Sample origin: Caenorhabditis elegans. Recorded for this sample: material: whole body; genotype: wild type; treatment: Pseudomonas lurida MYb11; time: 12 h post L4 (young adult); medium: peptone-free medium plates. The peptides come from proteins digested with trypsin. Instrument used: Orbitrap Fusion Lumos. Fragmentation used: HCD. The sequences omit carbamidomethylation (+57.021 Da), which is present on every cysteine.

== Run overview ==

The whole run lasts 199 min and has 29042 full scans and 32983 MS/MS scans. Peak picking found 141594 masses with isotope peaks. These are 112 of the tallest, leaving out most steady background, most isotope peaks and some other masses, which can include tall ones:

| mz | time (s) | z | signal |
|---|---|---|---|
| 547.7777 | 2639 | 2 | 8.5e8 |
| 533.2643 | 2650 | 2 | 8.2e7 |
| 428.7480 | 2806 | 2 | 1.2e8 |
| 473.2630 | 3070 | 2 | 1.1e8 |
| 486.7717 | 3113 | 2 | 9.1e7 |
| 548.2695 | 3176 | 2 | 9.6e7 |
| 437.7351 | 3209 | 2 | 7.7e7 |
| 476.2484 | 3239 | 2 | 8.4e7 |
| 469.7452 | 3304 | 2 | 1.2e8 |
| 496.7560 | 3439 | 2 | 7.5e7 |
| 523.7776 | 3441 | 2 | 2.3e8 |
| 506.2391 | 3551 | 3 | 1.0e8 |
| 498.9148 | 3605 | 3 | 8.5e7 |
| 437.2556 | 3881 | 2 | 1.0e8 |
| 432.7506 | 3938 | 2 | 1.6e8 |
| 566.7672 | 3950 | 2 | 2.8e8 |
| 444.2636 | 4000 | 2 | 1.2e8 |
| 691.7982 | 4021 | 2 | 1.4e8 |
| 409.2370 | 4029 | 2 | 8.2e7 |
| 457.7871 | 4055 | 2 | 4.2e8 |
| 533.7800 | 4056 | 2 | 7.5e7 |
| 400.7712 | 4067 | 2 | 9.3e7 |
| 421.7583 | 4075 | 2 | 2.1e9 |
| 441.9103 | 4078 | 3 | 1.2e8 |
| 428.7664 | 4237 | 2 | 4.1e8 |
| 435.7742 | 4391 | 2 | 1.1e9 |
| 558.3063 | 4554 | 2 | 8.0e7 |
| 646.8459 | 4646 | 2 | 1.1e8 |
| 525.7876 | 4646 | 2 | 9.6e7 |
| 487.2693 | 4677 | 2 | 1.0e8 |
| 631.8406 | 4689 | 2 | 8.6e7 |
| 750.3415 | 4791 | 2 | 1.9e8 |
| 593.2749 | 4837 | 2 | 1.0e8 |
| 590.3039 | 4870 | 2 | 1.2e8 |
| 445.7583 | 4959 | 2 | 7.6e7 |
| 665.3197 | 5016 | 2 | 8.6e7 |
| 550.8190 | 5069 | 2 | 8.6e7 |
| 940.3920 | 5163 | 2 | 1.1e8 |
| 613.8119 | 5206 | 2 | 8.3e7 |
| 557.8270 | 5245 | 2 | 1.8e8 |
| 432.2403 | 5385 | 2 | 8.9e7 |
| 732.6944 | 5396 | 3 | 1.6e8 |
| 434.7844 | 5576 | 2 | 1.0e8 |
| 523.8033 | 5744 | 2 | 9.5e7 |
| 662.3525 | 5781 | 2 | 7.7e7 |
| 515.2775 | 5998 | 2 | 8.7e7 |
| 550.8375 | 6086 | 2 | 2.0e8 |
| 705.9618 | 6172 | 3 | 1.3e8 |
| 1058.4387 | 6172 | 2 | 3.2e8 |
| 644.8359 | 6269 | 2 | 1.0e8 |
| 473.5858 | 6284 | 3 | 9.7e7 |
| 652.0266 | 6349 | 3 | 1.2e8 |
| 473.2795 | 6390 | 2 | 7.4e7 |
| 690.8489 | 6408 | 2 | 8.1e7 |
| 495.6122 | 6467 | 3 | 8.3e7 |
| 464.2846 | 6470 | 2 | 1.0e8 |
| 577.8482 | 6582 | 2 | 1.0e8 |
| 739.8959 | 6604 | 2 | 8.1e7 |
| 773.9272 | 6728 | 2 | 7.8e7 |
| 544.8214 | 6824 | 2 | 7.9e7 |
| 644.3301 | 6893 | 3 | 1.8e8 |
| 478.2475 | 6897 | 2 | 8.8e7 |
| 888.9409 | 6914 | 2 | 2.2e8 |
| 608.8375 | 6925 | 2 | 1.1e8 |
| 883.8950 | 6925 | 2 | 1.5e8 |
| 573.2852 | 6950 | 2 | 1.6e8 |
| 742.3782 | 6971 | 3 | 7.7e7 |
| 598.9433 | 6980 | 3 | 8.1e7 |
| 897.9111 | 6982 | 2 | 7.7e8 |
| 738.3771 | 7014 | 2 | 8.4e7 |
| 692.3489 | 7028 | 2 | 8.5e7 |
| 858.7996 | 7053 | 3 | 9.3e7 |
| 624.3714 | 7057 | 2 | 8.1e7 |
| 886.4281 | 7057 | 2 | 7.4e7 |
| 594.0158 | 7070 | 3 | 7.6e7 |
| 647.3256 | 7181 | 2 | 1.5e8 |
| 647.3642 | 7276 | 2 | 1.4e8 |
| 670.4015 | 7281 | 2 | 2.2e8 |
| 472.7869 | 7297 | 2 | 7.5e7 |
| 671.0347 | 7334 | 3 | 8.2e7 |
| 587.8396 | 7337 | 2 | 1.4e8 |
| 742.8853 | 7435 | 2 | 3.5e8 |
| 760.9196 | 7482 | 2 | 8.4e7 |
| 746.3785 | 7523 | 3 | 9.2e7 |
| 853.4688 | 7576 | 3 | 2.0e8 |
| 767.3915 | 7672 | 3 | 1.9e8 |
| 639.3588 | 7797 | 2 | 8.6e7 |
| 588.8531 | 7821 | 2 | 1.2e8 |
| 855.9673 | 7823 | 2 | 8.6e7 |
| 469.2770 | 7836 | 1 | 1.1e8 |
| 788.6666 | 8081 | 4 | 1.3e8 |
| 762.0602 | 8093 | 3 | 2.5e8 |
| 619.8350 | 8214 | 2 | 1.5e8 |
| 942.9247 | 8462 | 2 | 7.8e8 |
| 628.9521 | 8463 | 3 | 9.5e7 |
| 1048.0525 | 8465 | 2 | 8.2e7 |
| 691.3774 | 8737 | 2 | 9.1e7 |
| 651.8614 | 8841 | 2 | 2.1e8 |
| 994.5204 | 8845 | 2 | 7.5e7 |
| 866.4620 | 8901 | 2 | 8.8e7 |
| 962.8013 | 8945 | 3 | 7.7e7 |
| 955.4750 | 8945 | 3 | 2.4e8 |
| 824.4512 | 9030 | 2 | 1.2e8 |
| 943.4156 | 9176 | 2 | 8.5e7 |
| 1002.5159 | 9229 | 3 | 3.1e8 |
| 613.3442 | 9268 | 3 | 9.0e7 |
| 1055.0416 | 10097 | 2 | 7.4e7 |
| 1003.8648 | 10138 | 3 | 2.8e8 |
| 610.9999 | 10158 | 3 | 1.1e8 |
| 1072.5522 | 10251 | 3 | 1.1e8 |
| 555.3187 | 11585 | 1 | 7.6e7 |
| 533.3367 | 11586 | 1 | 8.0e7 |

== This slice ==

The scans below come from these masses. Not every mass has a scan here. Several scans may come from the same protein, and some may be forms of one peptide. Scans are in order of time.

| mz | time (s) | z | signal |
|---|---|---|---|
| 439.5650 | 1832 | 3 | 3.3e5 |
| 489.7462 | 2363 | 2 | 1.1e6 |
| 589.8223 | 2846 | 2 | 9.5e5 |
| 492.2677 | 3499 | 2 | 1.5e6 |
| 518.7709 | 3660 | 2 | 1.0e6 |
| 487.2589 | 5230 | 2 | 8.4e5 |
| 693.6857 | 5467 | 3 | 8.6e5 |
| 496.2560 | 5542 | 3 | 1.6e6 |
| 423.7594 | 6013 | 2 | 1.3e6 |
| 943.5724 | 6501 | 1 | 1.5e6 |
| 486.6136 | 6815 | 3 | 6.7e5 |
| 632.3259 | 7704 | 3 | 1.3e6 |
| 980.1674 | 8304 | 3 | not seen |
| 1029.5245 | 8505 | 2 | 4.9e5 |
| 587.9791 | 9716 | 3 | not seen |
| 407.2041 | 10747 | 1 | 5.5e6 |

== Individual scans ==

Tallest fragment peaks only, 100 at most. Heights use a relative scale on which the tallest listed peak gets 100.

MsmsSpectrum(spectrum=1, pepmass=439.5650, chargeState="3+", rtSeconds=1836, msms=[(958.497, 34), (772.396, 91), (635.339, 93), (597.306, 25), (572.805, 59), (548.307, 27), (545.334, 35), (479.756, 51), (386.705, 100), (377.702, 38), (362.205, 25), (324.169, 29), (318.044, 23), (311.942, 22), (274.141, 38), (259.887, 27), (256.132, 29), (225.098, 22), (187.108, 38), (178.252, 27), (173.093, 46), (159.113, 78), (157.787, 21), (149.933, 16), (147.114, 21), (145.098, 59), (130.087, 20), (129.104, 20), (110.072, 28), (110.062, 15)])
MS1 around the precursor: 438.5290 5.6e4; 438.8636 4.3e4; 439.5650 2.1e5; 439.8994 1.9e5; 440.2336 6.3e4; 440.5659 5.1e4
Interpretation: ATSVSVHSSVSQK, firm, 99%
Peak labels: [(147.114, "y1"), (362.205, "y3"), (548.307, "y5"), (635.339, "y6"), (772.396, "y7"), (386.705, "y7++"), (958.497, "y9"), (479.756, "y9++"), (572.805, "y11++"), (173.093, "b2"), (129.104, "y1-H2O"), (130.087, "y1-NH3"), (377.702, "y7-H2O++"), (145.098, "a2"), (159.113, "int. SV-CO"), (187.108, "int. SV"), (225.098, "int. HS"), (256.132, "int. SVS-H2O"), (274.141, "int. SVS"), (324.169, "int. SVH"), (110.072, "immonium H")]

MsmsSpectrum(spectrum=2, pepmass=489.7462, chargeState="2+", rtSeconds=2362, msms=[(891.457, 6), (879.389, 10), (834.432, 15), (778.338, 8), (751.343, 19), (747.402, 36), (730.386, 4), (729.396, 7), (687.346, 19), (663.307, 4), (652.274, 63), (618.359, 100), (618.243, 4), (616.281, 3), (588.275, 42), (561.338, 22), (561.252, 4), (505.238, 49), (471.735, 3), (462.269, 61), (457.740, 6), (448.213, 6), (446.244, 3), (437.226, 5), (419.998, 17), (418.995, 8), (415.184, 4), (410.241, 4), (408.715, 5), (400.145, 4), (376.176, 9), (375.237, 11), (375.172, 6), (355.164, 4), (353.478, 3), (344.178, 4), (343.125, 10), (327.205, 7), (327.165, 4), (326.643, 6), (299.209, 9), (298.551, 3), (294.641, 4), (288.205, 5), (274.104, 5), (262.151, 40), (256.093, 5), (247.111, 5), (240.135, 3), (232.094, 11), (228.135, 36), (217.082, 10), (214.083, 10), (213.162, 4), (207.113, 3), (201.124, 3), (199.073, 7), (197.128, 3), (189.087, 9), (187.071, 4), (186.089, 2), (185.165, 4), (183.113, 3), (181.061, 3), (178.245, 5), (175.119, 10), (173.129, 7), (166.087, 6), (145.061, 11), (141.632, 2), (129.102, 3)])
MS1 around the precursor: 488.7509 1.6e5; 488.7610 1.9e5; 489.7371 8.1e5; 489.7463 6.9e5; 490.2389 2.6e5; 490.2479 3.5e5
Interpretation: SGSEGVSSLR, firm, 99%
Peak labels: [(175.119, "y1"), (288.205, "y2"), (375.237, "y3"), (462.269, "y4"), (561.338, "y5"), (618.359, "y6"), (747.402, "y7"), (834.432, "y8"), (891.457, "y9"), (145.061, "b2"), (232.094, "b3"), (729.396, "y7-H2O"), (408.715, "y8-H2O++"), (437.226, "y9-H2O++"), (214.083, "b3-H2O"), (343.125, "b4-H2O"), (400.145, "b5-H2O"), (256.093, "int. GSE-H2O"), (274.104, "int. GSE")]
Probably co-isolated: GGLVM[+15.9949]GADSR [z=2] - b3 228.135, y2 262.151, b4 327.205, y5 505.238, y6 652.274, y7 751.343

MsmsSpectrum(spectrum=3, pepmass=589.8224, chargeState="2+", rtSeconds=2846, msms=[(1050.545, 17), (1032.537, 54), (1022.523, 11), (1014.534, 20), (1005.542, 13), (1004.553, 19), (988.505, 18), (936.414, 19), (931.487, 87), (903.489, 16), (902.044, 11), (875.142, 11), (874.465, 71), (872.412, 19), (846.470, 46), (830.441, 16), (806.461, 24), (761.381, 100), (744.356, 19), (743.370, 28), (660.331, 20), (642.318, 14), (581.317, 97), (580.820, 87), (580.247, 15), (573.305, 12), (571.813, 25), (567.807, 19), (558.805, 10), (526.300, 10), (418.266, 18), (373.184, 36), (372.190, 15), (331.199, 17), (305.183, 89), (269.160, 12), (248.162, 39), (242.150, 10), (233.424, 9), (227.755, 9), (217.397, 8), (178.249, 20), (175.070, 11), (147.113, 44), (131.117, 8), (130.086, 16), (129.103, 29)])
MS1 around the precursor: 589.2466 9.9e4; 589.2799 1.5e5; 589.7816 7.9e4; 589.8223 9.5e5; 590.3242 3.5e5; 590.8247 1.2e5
Interpretation: RTDLSSTIGTK, firm, 99%
Peak labels: [(147.113, "y1"), (248.162, "y2"), (305.183, "y3"), (418.266, "y4"), (806.461, "y8"), (373.184, "b3"), (573.305, "b5"), (660.331, "b6"), (761.381, "b7"), (874.465, "b8"), (931.487, "b9"), (1032.537, "b10"), (129.103, "y1-H2O"), (130.086, "y1-NH3"), (903.489, "y9-H2O"), (642.318, "b6-H2O"), (743.370, "b7-H2O"), (744.356, "b7-NH3"), (372.190, "b7-H2O++"), (1014.534, "b10-H2O"), (846.470, "a8"), (580.820, "precursor-H2O++"), (581.317, "precursor-NH3++"), (175.070, "int. SS")]

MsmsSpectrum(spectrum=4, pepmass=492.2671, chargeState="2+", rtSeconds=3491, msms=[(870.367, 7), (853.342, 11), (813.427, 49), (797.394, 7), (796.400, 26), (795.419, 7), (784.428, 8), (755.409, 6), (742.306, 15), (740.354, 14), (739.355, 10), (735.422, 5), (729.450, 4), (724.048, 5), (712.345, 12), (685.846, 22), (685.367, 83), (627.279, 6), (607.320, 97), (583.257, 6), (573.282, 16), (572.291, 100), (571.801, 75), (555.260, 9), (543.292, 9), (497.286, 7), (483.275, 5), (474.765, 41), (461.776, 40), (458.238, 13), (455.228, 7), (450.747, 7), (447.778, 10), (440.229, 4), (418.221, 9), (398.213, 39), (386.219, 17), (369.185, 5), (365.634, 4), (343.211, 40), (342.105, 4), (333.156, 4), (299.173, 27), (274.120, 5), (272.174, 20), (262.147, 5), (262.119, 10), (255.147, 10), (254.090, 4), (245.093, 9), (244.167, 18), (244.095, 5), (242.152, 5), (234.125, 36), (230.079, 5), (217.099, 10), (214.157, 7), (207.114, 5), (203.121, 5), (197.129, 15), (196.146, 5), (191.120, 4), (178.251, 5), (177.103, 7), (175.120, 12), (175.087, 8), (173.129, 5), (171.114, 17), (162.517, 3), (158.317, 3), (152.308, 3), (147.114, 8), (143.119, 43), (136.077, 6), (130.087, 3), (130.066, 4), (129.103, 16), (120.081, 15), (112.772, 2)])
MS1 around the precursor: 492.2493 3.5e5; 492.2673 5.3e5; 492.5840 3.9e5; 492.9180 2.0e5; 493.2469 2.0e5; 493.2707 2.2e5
Interpretation: GIQINDAPR, firm, 99%
Peak labels: [(175.120, "y1"), (272.174, "y2"), (343.211, "y3"), (458.238, "y4"), (685.367, "y6"), (813.427, "y7"), (171.114, "b2"), (299.173, "b3"), (255.147, "y2-NH3"), (440.229, "y4-H2O"), (555.260, "y5-NH3"), (795.419, "y7-H2O"), (796.400, "y7-NH3"), (398.213, "y7-H2O++"), (143.119, "a2")]

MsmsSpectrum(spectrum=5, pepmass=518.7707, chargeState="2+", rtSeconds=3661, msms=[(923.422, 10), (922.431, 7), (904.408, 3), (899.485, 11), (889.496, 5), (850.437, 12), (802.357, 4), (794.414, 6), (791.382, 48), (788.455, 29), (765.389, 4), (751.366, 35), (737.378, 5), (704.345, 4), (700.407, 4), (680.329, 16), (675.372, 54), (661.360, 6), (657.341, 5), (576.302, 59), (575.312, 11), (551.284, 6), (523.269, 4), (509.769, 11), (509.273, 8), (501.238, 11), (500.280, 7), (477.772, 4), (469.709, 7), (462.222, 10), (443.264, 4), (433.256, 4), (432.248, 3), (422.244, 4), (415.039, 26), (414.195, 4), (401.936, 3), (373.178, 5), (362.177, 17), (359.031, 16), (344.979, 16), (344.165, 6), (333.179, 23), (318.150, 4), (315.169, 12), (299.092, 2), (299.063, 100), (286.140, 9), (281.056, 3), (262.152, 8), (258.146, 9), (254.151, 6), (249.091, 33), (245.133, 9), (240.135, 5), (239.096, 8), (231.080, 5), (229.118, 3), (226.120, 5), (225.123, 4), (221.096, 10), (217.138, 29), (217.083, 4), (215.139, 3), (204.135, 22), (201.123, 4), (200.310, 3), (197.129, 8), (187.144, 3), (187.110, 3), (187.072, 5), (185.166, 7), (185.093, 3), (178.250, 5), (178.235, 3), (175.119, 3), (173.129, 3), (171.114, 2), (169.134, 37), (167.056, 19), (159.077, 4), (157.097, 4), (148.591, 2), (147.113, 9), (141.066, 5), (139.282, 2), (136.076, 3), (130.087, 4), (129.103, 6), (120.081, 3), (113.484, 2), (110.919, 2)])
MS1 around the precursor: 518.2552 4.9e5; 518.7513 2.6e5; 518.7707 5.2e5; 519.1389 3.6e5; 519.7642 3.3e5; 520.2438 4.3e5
Interpretation: M[+15.9949]TLVGSVEGK, firm, 99%
Peak labels: [(147.113, "y1"), (204.135, "y2"), (333.179, "y3"), (432.248, "y4"), (576.302, "y6"), (675.372, "y7"), (788.455, "y8"), (889.496, "y9"), (249.091, "b2"), (362.177, "b3"), (129.103, "y1-H2O"), (130.087, "y1-NH3"), (187.110, "y2-NH3"), (315.169, "y3-H2O"), (185.093, "b2-CH4SO"), (231.080, "b2-H2O"), (344.165, "b3-H2O"), (221.096, "a2"), (509.769, "precursor-H2O++"), (286.140, "int. VEG")]

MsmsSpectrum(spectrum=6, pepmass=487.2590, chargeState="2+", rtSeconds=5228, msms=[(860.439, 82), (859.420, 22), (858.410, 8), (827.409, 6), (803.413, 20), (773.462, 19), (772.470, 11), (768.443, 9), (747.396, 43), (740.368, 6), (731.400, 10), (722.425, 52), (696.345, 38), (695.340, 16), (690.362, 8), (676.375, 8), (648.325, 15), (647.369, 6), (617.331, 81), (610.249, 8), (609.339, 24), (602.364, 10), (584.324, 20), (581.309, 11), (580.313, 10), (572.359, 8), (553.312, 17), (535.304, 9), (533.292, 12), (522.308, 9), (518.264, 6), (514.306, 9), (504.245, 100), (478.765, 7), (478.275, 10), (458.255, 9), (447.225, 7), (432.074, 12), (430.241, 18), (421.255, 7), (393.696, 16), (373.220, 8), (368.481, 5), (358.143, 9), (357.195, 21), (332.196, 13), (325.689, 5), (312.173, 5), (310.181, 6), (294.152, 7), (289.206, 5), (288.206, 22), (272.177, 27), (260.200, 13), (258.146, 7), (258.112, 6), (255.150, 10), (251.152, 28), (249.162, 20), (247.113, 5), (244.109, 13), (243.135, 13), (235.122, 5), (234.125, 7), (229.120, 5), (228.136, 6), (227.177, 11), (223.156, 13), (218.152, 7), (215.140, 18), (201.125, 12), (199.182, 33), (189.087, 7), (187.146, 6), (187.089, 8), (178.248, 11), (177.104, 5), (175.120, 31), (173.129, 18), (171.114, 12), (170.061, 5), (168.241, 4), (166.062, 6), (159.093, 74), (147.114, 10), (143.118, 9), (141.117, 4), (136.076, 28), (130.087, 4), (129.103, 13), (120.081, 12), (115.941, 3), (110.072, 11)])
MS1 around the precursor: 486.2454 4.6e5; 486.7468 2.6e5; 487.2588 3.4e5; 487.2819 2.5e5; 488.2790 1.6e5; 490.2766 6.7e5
Interpretation: LGWIGDNAK, firm, 99%
Peak labels: [(147.114, "y1"), (218.152, "y2"), (332.196, "y3"), (447.225, "y4"), (504.245, "y5"), (617.331, "y6"), (803.413, "y7"), (860.439, "y8"), (171.114, "b2"), (357.195, "b3"), (827.409, "b8"), (129.103, "y1-H2O"), (130.087, "y1-NH3"), (201.125, "y2-NH3"), (244.109, "y5-NH3++"), (393.696, "y7-NH3++"), (143.118, "a2"), (159.093, "immonium W")]

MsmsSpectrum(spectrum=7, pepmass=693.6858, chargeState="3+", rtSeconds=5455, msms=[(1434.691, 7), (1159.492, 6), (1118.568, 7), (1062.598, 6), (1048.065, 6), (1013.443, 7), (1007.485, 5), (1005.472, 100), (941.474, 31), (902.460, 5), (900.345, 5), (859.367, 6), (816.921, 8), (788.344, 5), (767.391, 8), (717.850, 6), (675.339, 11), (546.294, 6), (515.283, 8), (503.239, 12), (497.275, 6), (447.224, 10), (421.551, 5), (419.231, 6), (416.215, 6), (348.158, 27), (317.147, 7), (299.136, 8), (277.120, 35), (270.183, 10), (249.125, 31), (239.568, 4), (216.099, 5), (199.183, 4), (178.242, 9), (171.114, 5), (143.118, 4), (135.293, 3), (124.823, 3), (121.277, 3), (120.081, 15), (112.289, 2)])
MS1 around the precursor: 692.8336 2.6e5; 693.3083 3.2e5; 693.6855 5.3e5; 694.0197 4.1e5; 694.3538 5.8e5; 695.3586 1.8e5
Interpretation: FEAVVVTNTIPQDENM[+15.9949]KK, good, 90%
Peak labels: [(1005.472, "y8"), (503.239, "y8++"), (1118.568, "y9"), (1434.691, "y12"), (717.850, "y12++"), (767.391, "y13++"), (816.921, "y14++"), (277.120, "b2"), (348.158, "b3"), (447.224, "b4"), (546.294, "b5"), (941.474, "y8-CH4SO"), (249.125, "a2"), (419.231, "a4"), (143.118, "int. AV-CO"), (171.114, "int. AV"), (216.099, "int. TN"), (270.183, "int. AVV"), (299.136, "int. TNT-H2O"), (317.147, "int. TNT"), (416.215, "int. VTNT"), (120.081, "immonium F")]

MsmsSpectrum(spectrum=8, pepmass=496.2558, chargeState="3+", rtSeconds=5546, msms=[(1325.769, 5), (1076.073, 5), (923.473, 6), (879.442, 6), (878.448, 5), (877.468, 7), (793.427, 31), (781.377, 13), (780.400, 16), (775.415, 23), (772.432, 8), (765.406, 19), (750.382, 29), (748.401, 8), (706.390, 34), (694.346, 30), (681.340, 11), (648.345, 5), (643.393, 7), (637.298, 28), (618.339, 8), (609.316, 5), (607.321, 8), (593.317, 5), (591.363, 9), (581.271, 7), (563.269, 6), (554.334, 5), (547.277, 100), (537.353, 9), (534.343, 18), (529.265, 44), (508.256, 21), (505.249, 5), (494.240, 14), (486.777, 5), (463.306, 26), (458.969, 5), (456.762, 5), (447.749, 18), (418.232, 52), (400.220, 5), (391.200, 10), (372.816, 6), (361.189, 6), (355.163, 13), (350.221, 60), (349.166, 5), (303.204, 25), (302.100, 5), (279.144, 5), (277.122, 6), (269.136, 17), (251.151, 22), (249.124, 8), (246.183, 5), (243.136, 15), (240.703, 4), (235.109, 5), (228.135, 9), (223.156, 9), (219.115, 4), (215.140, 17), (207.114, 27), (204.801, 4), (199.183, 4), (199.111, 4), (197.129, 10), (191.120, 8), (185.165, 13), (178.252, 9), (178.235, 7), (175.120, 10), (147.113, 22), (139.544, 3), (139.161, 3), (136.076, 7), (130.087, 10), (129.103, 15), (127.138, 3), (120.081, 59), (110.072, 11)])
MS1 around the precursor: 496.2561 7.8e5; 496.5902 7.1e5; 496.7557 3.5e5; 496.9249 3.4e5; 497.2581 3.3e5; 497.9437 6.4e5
Interpretation: none found

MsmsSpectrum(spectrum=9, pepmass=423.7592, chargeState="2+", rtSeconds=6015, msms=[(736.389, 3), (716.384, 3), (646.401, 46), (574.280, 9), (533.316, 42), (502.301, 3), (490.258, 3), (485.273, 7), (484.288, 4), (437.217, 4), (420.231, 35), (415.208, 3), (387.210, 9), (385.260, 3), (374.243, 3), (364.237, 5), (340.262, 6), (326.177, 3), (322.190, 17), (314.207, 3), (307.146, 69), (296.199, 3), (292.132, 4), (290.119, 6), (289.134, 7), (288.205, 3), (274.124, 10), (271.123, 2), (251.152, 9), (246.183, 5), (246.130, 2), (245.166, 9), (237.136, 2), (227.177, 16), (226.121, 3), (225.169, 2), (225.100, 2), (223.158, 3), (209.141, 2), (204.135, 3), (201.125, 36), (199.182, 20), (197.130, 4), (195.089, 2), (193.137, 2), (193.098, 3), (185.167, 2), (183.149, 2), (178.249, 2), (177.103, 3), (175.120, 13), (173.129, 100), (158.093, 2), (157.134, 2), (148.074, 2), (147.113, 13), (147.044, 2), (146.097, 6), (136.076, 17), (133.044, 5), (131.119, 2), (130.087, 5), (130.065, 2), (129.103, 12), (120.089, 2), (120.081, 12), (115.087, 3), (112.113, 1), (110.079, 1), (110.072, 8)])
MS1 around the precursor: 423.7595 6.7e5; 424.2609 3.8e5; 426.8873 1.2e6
Interpretation: SLILLCK, firm, 98%
Peak labels: [(147.113, "y1"), (307.146, "y2"), (420.231, "y3"), (533.316, "y4"), (646.401, "y5"), (201.125, "b2"), (314.207, "b3"), (129.103, "y1-H2O"), (130.087, "y1-NH3"), (289.134, "y2-H2O"), (290.119, "y2-NH3"), (296.199, "b3-H2O"), (173.129, "a2"), (199.182, "int. LI-CO"), (227.177, "int. LI"), (246.130, "int. LC-CO"), (274.124, "int. LC"), (340.262, "int. LIL"), (387.210, "int. LLC"), (133.044, "immonium C(cam)")]

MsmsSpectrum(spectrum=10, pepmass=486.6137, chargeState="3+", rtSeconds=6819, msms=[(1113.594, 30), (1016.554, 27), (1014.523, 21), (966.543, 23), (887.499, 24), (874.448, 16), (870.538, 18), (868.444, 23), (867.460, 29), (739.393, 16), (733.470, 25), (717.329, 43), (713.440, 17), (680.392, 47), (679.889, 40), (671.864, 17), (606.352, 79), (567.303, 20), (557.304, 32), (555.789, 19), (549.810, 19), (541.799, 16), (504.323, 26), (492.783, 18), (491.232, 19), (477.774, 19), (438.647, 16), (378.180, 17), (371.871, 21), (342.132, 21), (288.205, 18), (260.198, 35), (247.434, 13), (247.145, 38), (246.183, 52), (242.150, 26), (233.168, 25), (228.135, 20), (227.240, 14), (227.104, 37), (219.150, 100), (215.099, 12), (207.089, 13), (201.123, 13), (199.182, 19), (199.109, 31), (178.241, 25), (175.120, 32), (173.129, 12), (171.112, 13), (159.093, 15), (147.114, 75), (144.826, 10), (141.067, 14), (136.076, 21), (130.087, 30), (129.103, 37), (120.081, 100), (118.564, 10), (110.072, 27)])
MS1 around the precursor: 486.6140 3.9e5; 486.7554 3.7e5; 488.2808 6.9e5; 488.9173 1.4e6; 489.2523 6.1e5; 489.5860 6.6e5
Interpretation: VFLNNHLQFVVK, firm, 99%
Peak labels: [(147.114, "y1"), (246.183, "y2"), (173.129, "y3++"), (733.470, "y6"), (870.538, "y7"), (492.783, "y8++"), (549.810, "y9++"), (606.352, "y10++"), (679.889, "y11++"), (247.145, "b2"), (1113.594, "b9"), (557.304, "b9++"), (129.103, "y1-H2O"), (130.087, "y1-NH3"), (219.150, "a2"), (228.135, "int. LN"), (242.150, "int. LQ"), (110.072, "immonium H"), (120.081, "immonium F"), (680.392, "y11++ iso1")]

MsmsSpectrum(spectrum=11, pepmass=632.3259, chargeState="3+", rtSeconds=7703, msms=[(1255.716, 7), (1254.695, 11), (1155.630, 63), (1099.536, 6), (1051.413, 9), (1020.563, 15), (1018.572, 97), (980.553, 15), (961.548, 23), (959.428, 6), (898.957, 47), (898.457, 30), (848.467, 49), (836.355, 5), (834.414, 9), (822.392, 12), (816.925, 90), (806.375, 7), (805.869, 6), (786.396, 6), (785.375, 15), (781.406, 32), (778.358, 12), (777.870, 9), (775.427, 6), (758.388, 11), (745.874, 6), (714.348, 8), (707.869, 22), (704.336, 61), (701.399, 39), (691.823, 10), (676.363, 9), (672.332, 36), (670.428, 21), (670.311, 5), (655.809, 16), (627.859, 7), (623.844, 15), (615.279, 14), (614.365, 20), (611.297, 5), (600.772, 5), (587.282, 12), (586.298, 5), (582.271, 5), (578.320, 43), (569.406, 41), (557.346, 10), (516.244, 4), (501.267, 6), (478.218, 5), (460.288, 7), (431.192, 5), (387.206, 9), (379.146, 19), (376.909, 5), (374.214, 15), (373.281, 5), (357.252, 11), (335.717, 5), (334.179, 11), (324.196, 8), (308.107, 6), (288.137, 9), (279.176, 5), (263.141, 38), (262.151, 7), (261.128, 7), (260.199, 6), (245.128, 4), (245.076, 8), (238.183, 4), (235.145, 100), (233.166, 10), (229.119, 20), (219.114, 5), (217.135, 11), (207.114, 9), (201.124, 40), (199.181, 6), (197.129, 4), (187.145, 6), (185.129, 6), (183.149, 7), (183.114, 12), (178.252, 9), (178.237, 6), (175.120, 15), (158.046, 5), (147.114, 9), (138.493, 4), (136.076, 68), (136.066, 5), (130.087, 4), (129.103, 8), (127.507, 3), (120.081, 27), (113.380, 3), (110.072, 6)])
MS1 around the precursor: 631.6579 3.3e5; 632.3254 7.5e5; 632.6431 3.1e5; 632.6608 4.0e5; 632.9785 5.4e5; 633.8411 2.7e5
Interpretation: VYAFCVHGIFSGPALTR, firm, 99%
Peak labels: [(175.120, "y1"), (460.288, "y4"), (557.346, "y5"), (279.176, "y5++"), (614.365, "y6"), (701.399, "y7"), (848.467, "y8"), (961.548, "y9"), (1018.572, "y10"), (1155.630, "y11"), (578.320, "y11++"), (1254.695, "y12"), (627.859, "y12++"), (707.869, "y13++"), (781.406, "y14++"), (816.925, "y15++"), (898.457, "y16++"), (263.141, "b2"), (334.179, "b3"), (245.128, "b2-H2O"), (235.145, "a2"), (185.129, "int. AL"), (219.114, "int. AF"), (308.107, "int. FC"), (379.146, "int. AFC"), (478.218, "int. AFCV"), (110.072, "immonium H"), (120.081, "immonium F"), (136.076, "immonium Y"), (898.957, "y16++ iso1")]

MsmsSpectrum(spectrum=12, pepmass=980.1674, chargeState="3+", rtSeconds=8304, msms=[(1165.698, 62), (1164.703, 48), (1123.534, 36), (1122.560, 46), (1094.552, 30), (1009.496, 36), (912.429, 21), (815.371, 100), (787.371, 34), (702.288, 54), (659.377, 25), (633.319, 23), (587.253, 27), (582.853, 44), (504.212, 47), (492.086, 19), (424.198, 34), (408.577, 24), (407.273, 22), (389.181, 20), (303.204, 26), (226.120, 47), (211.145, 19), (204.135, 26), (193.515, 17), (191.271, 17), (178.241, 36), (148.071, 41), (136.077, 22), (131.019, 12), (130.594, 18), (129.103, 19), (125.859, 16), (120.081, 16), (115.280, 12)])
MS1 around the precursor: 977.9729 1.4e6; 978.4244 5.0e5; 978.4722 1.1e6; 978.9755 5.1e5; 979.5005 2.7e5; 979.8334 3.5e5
Interpretation: SAQHYDLPPIPQYDM[+15.9949]PPIVVGEAVVGK as its M+2 isotope, good, 85% / SAQHYDLPPIP[+15.9949]QYDMPPIVVGEAVVGK as its M+2 isotope, speculative, 5%
Positional isomers that this scan does not fully resolve.
Peak labels, taking the likeliest candidate: [(204.135, "y2"), (303.204, "y3"), (659.377, "y7"), (1164.703, "y12"), (582.853, "y12++"), (424.198, "b4"), (587.253, "b5"), (702.288, "b6"), (815.371, "b7"), (912.429, "b8"), (1122.560, "b10"), (129.103, "y1-H2O"), (787.371, "a7"), (211.145, "int. LP"), (226.120, "int. PQ"), (389.181, "int. PQY"), (504.212, "int. PQYD"), (136.077, "immonium Y"), (1165.698, "y12 iso1")]

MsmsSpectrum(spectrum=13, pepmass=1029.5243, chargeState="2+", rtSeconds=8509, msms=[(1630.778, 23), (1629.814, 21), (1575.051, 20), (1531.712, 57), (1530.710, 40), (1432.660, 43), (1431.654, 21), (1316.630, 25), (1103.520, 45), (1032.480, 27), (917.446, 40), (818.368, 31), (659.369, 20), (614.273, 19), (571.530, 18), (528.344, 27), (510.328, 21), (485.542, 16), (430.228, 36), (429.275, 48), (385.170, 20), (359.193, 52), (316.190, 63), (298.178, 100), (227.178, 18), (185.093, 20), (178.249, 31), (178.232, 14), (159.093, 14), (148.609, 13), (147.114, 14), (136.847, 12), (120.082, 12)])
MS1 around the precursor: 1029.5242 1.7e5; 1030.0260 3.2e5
Interpretation: TTLLVVDNVADVMQEAPDK, firm, 99%
Peak labels: [(147.114, "y1"), (359.193, "y3"), (430.228, "y4"), (818.368, "y7"), (917.446, "y8"), (1032.480, "y9"), (1103.520, "y10"), (1316.630, "y12"), (1431.654, "y13"), (1530.710, "y14"), (1629.814, "y15"), (316.190, "b3"), (429.275, "b4"), (528.344, "b5"), (185.093, "b2-H2O"), (298.178, "b3-H2O"), (510.328, "b5-H2O"), (227.178, "int. LL"), (1531.712, "y14 iso1")]

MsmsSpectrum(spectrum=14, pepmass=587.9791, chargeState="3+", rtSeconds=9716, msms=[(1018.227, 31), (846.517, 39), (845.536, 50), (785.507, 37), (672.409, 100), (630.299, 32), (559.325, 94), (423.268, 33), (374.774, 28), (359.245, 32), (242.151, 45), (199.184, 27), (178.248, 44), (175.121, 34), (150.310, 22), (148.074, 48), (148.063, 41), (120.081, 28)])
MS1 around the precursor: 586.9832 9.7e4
Interpretation: IQCIDISM[+15.9949]ILAEAIR, good, 90%
Peak labels: [(175.121, "y1"), (359.245, "y3"), (559.325, "y5"), (672.409, "y6"), (242.151, "b2"), (630.299, "b5")]

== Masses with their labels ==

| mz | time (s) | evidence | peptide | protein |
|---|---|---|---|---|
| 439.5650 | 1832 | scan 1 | ATSVSVHSSVSQK | hpo-34 |
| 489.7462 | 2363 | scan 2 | SGSEGVSSLR | hpo-34 |
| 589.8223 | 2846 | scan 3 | RTDLSSTIGTK | ZK1073.1 |
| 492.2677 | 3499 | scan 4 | GIQINDAPR | hpo-34 |
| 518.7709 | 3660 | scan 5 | M[+15.9949]TLVGSVEGK | prps-1 |
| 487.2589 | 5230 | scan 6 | LGWIGDNAK | Transmembrane 9 superfamily member (B3WFW5) |
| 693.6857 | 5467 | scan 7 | FEAVVVTNTIPQDENM[+15.9949]KK | prps-1 |
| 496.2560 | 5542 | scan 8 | unlabelled | - |
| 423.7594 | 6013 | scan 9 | SLILLCK | ZK1073.1 |
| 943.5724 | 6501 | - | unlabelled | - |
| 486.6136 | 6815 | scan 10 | VFLNNHLQFVVK | Transmembrane 9 superfamily member (B3WFW5) |
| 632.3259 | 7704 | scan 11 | VYAFCVHGIFSGPALTR | prps-1 |
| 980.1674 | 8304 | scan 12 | SAQHYDLPPIPQYDM[+15.9949]PPIVVGEAVVGK as its M+2 isotope (site uncertain) | hpo-34 |
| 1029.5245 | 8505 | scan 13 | TTLLVVDNVADVMQEAPDK | ZK1073.1 |
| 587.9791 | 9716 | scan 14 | IQCIDISM[+15.9949]ILAEAIR | prps-1 |
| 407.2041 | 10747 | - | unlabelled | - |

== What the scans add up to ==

- Scans 1, 2, 4 and 12: 4 peptides of Protein kinase domain-containing protein (hpo-34, Q93637). These scans cover residues 95-134, 475-484 and 680-688 of its 772 residues.
- Scans 3, 9 and 13: 3 peptides of Uncharacterized protein ZK1073.1 (ZK1073.1, O02485). These scans cover residues 210-220, 252-270 and 274-280 of its 325 residues.
- Scans 5, 7, 11 and 14: 4 peptides of ribose-phosphate diphosphokinase (prps-1, Q6AHR3). These scans cover residues 332-341, 371-387, 393-410 and 414-428 of its 446 residues.
- Scans 6 and 10: 2 peptides of Transmembrane 9 superfamily member (CELE_ZK858.6, B3WFW5). These scans cover residues 192-212 of its 656 residues.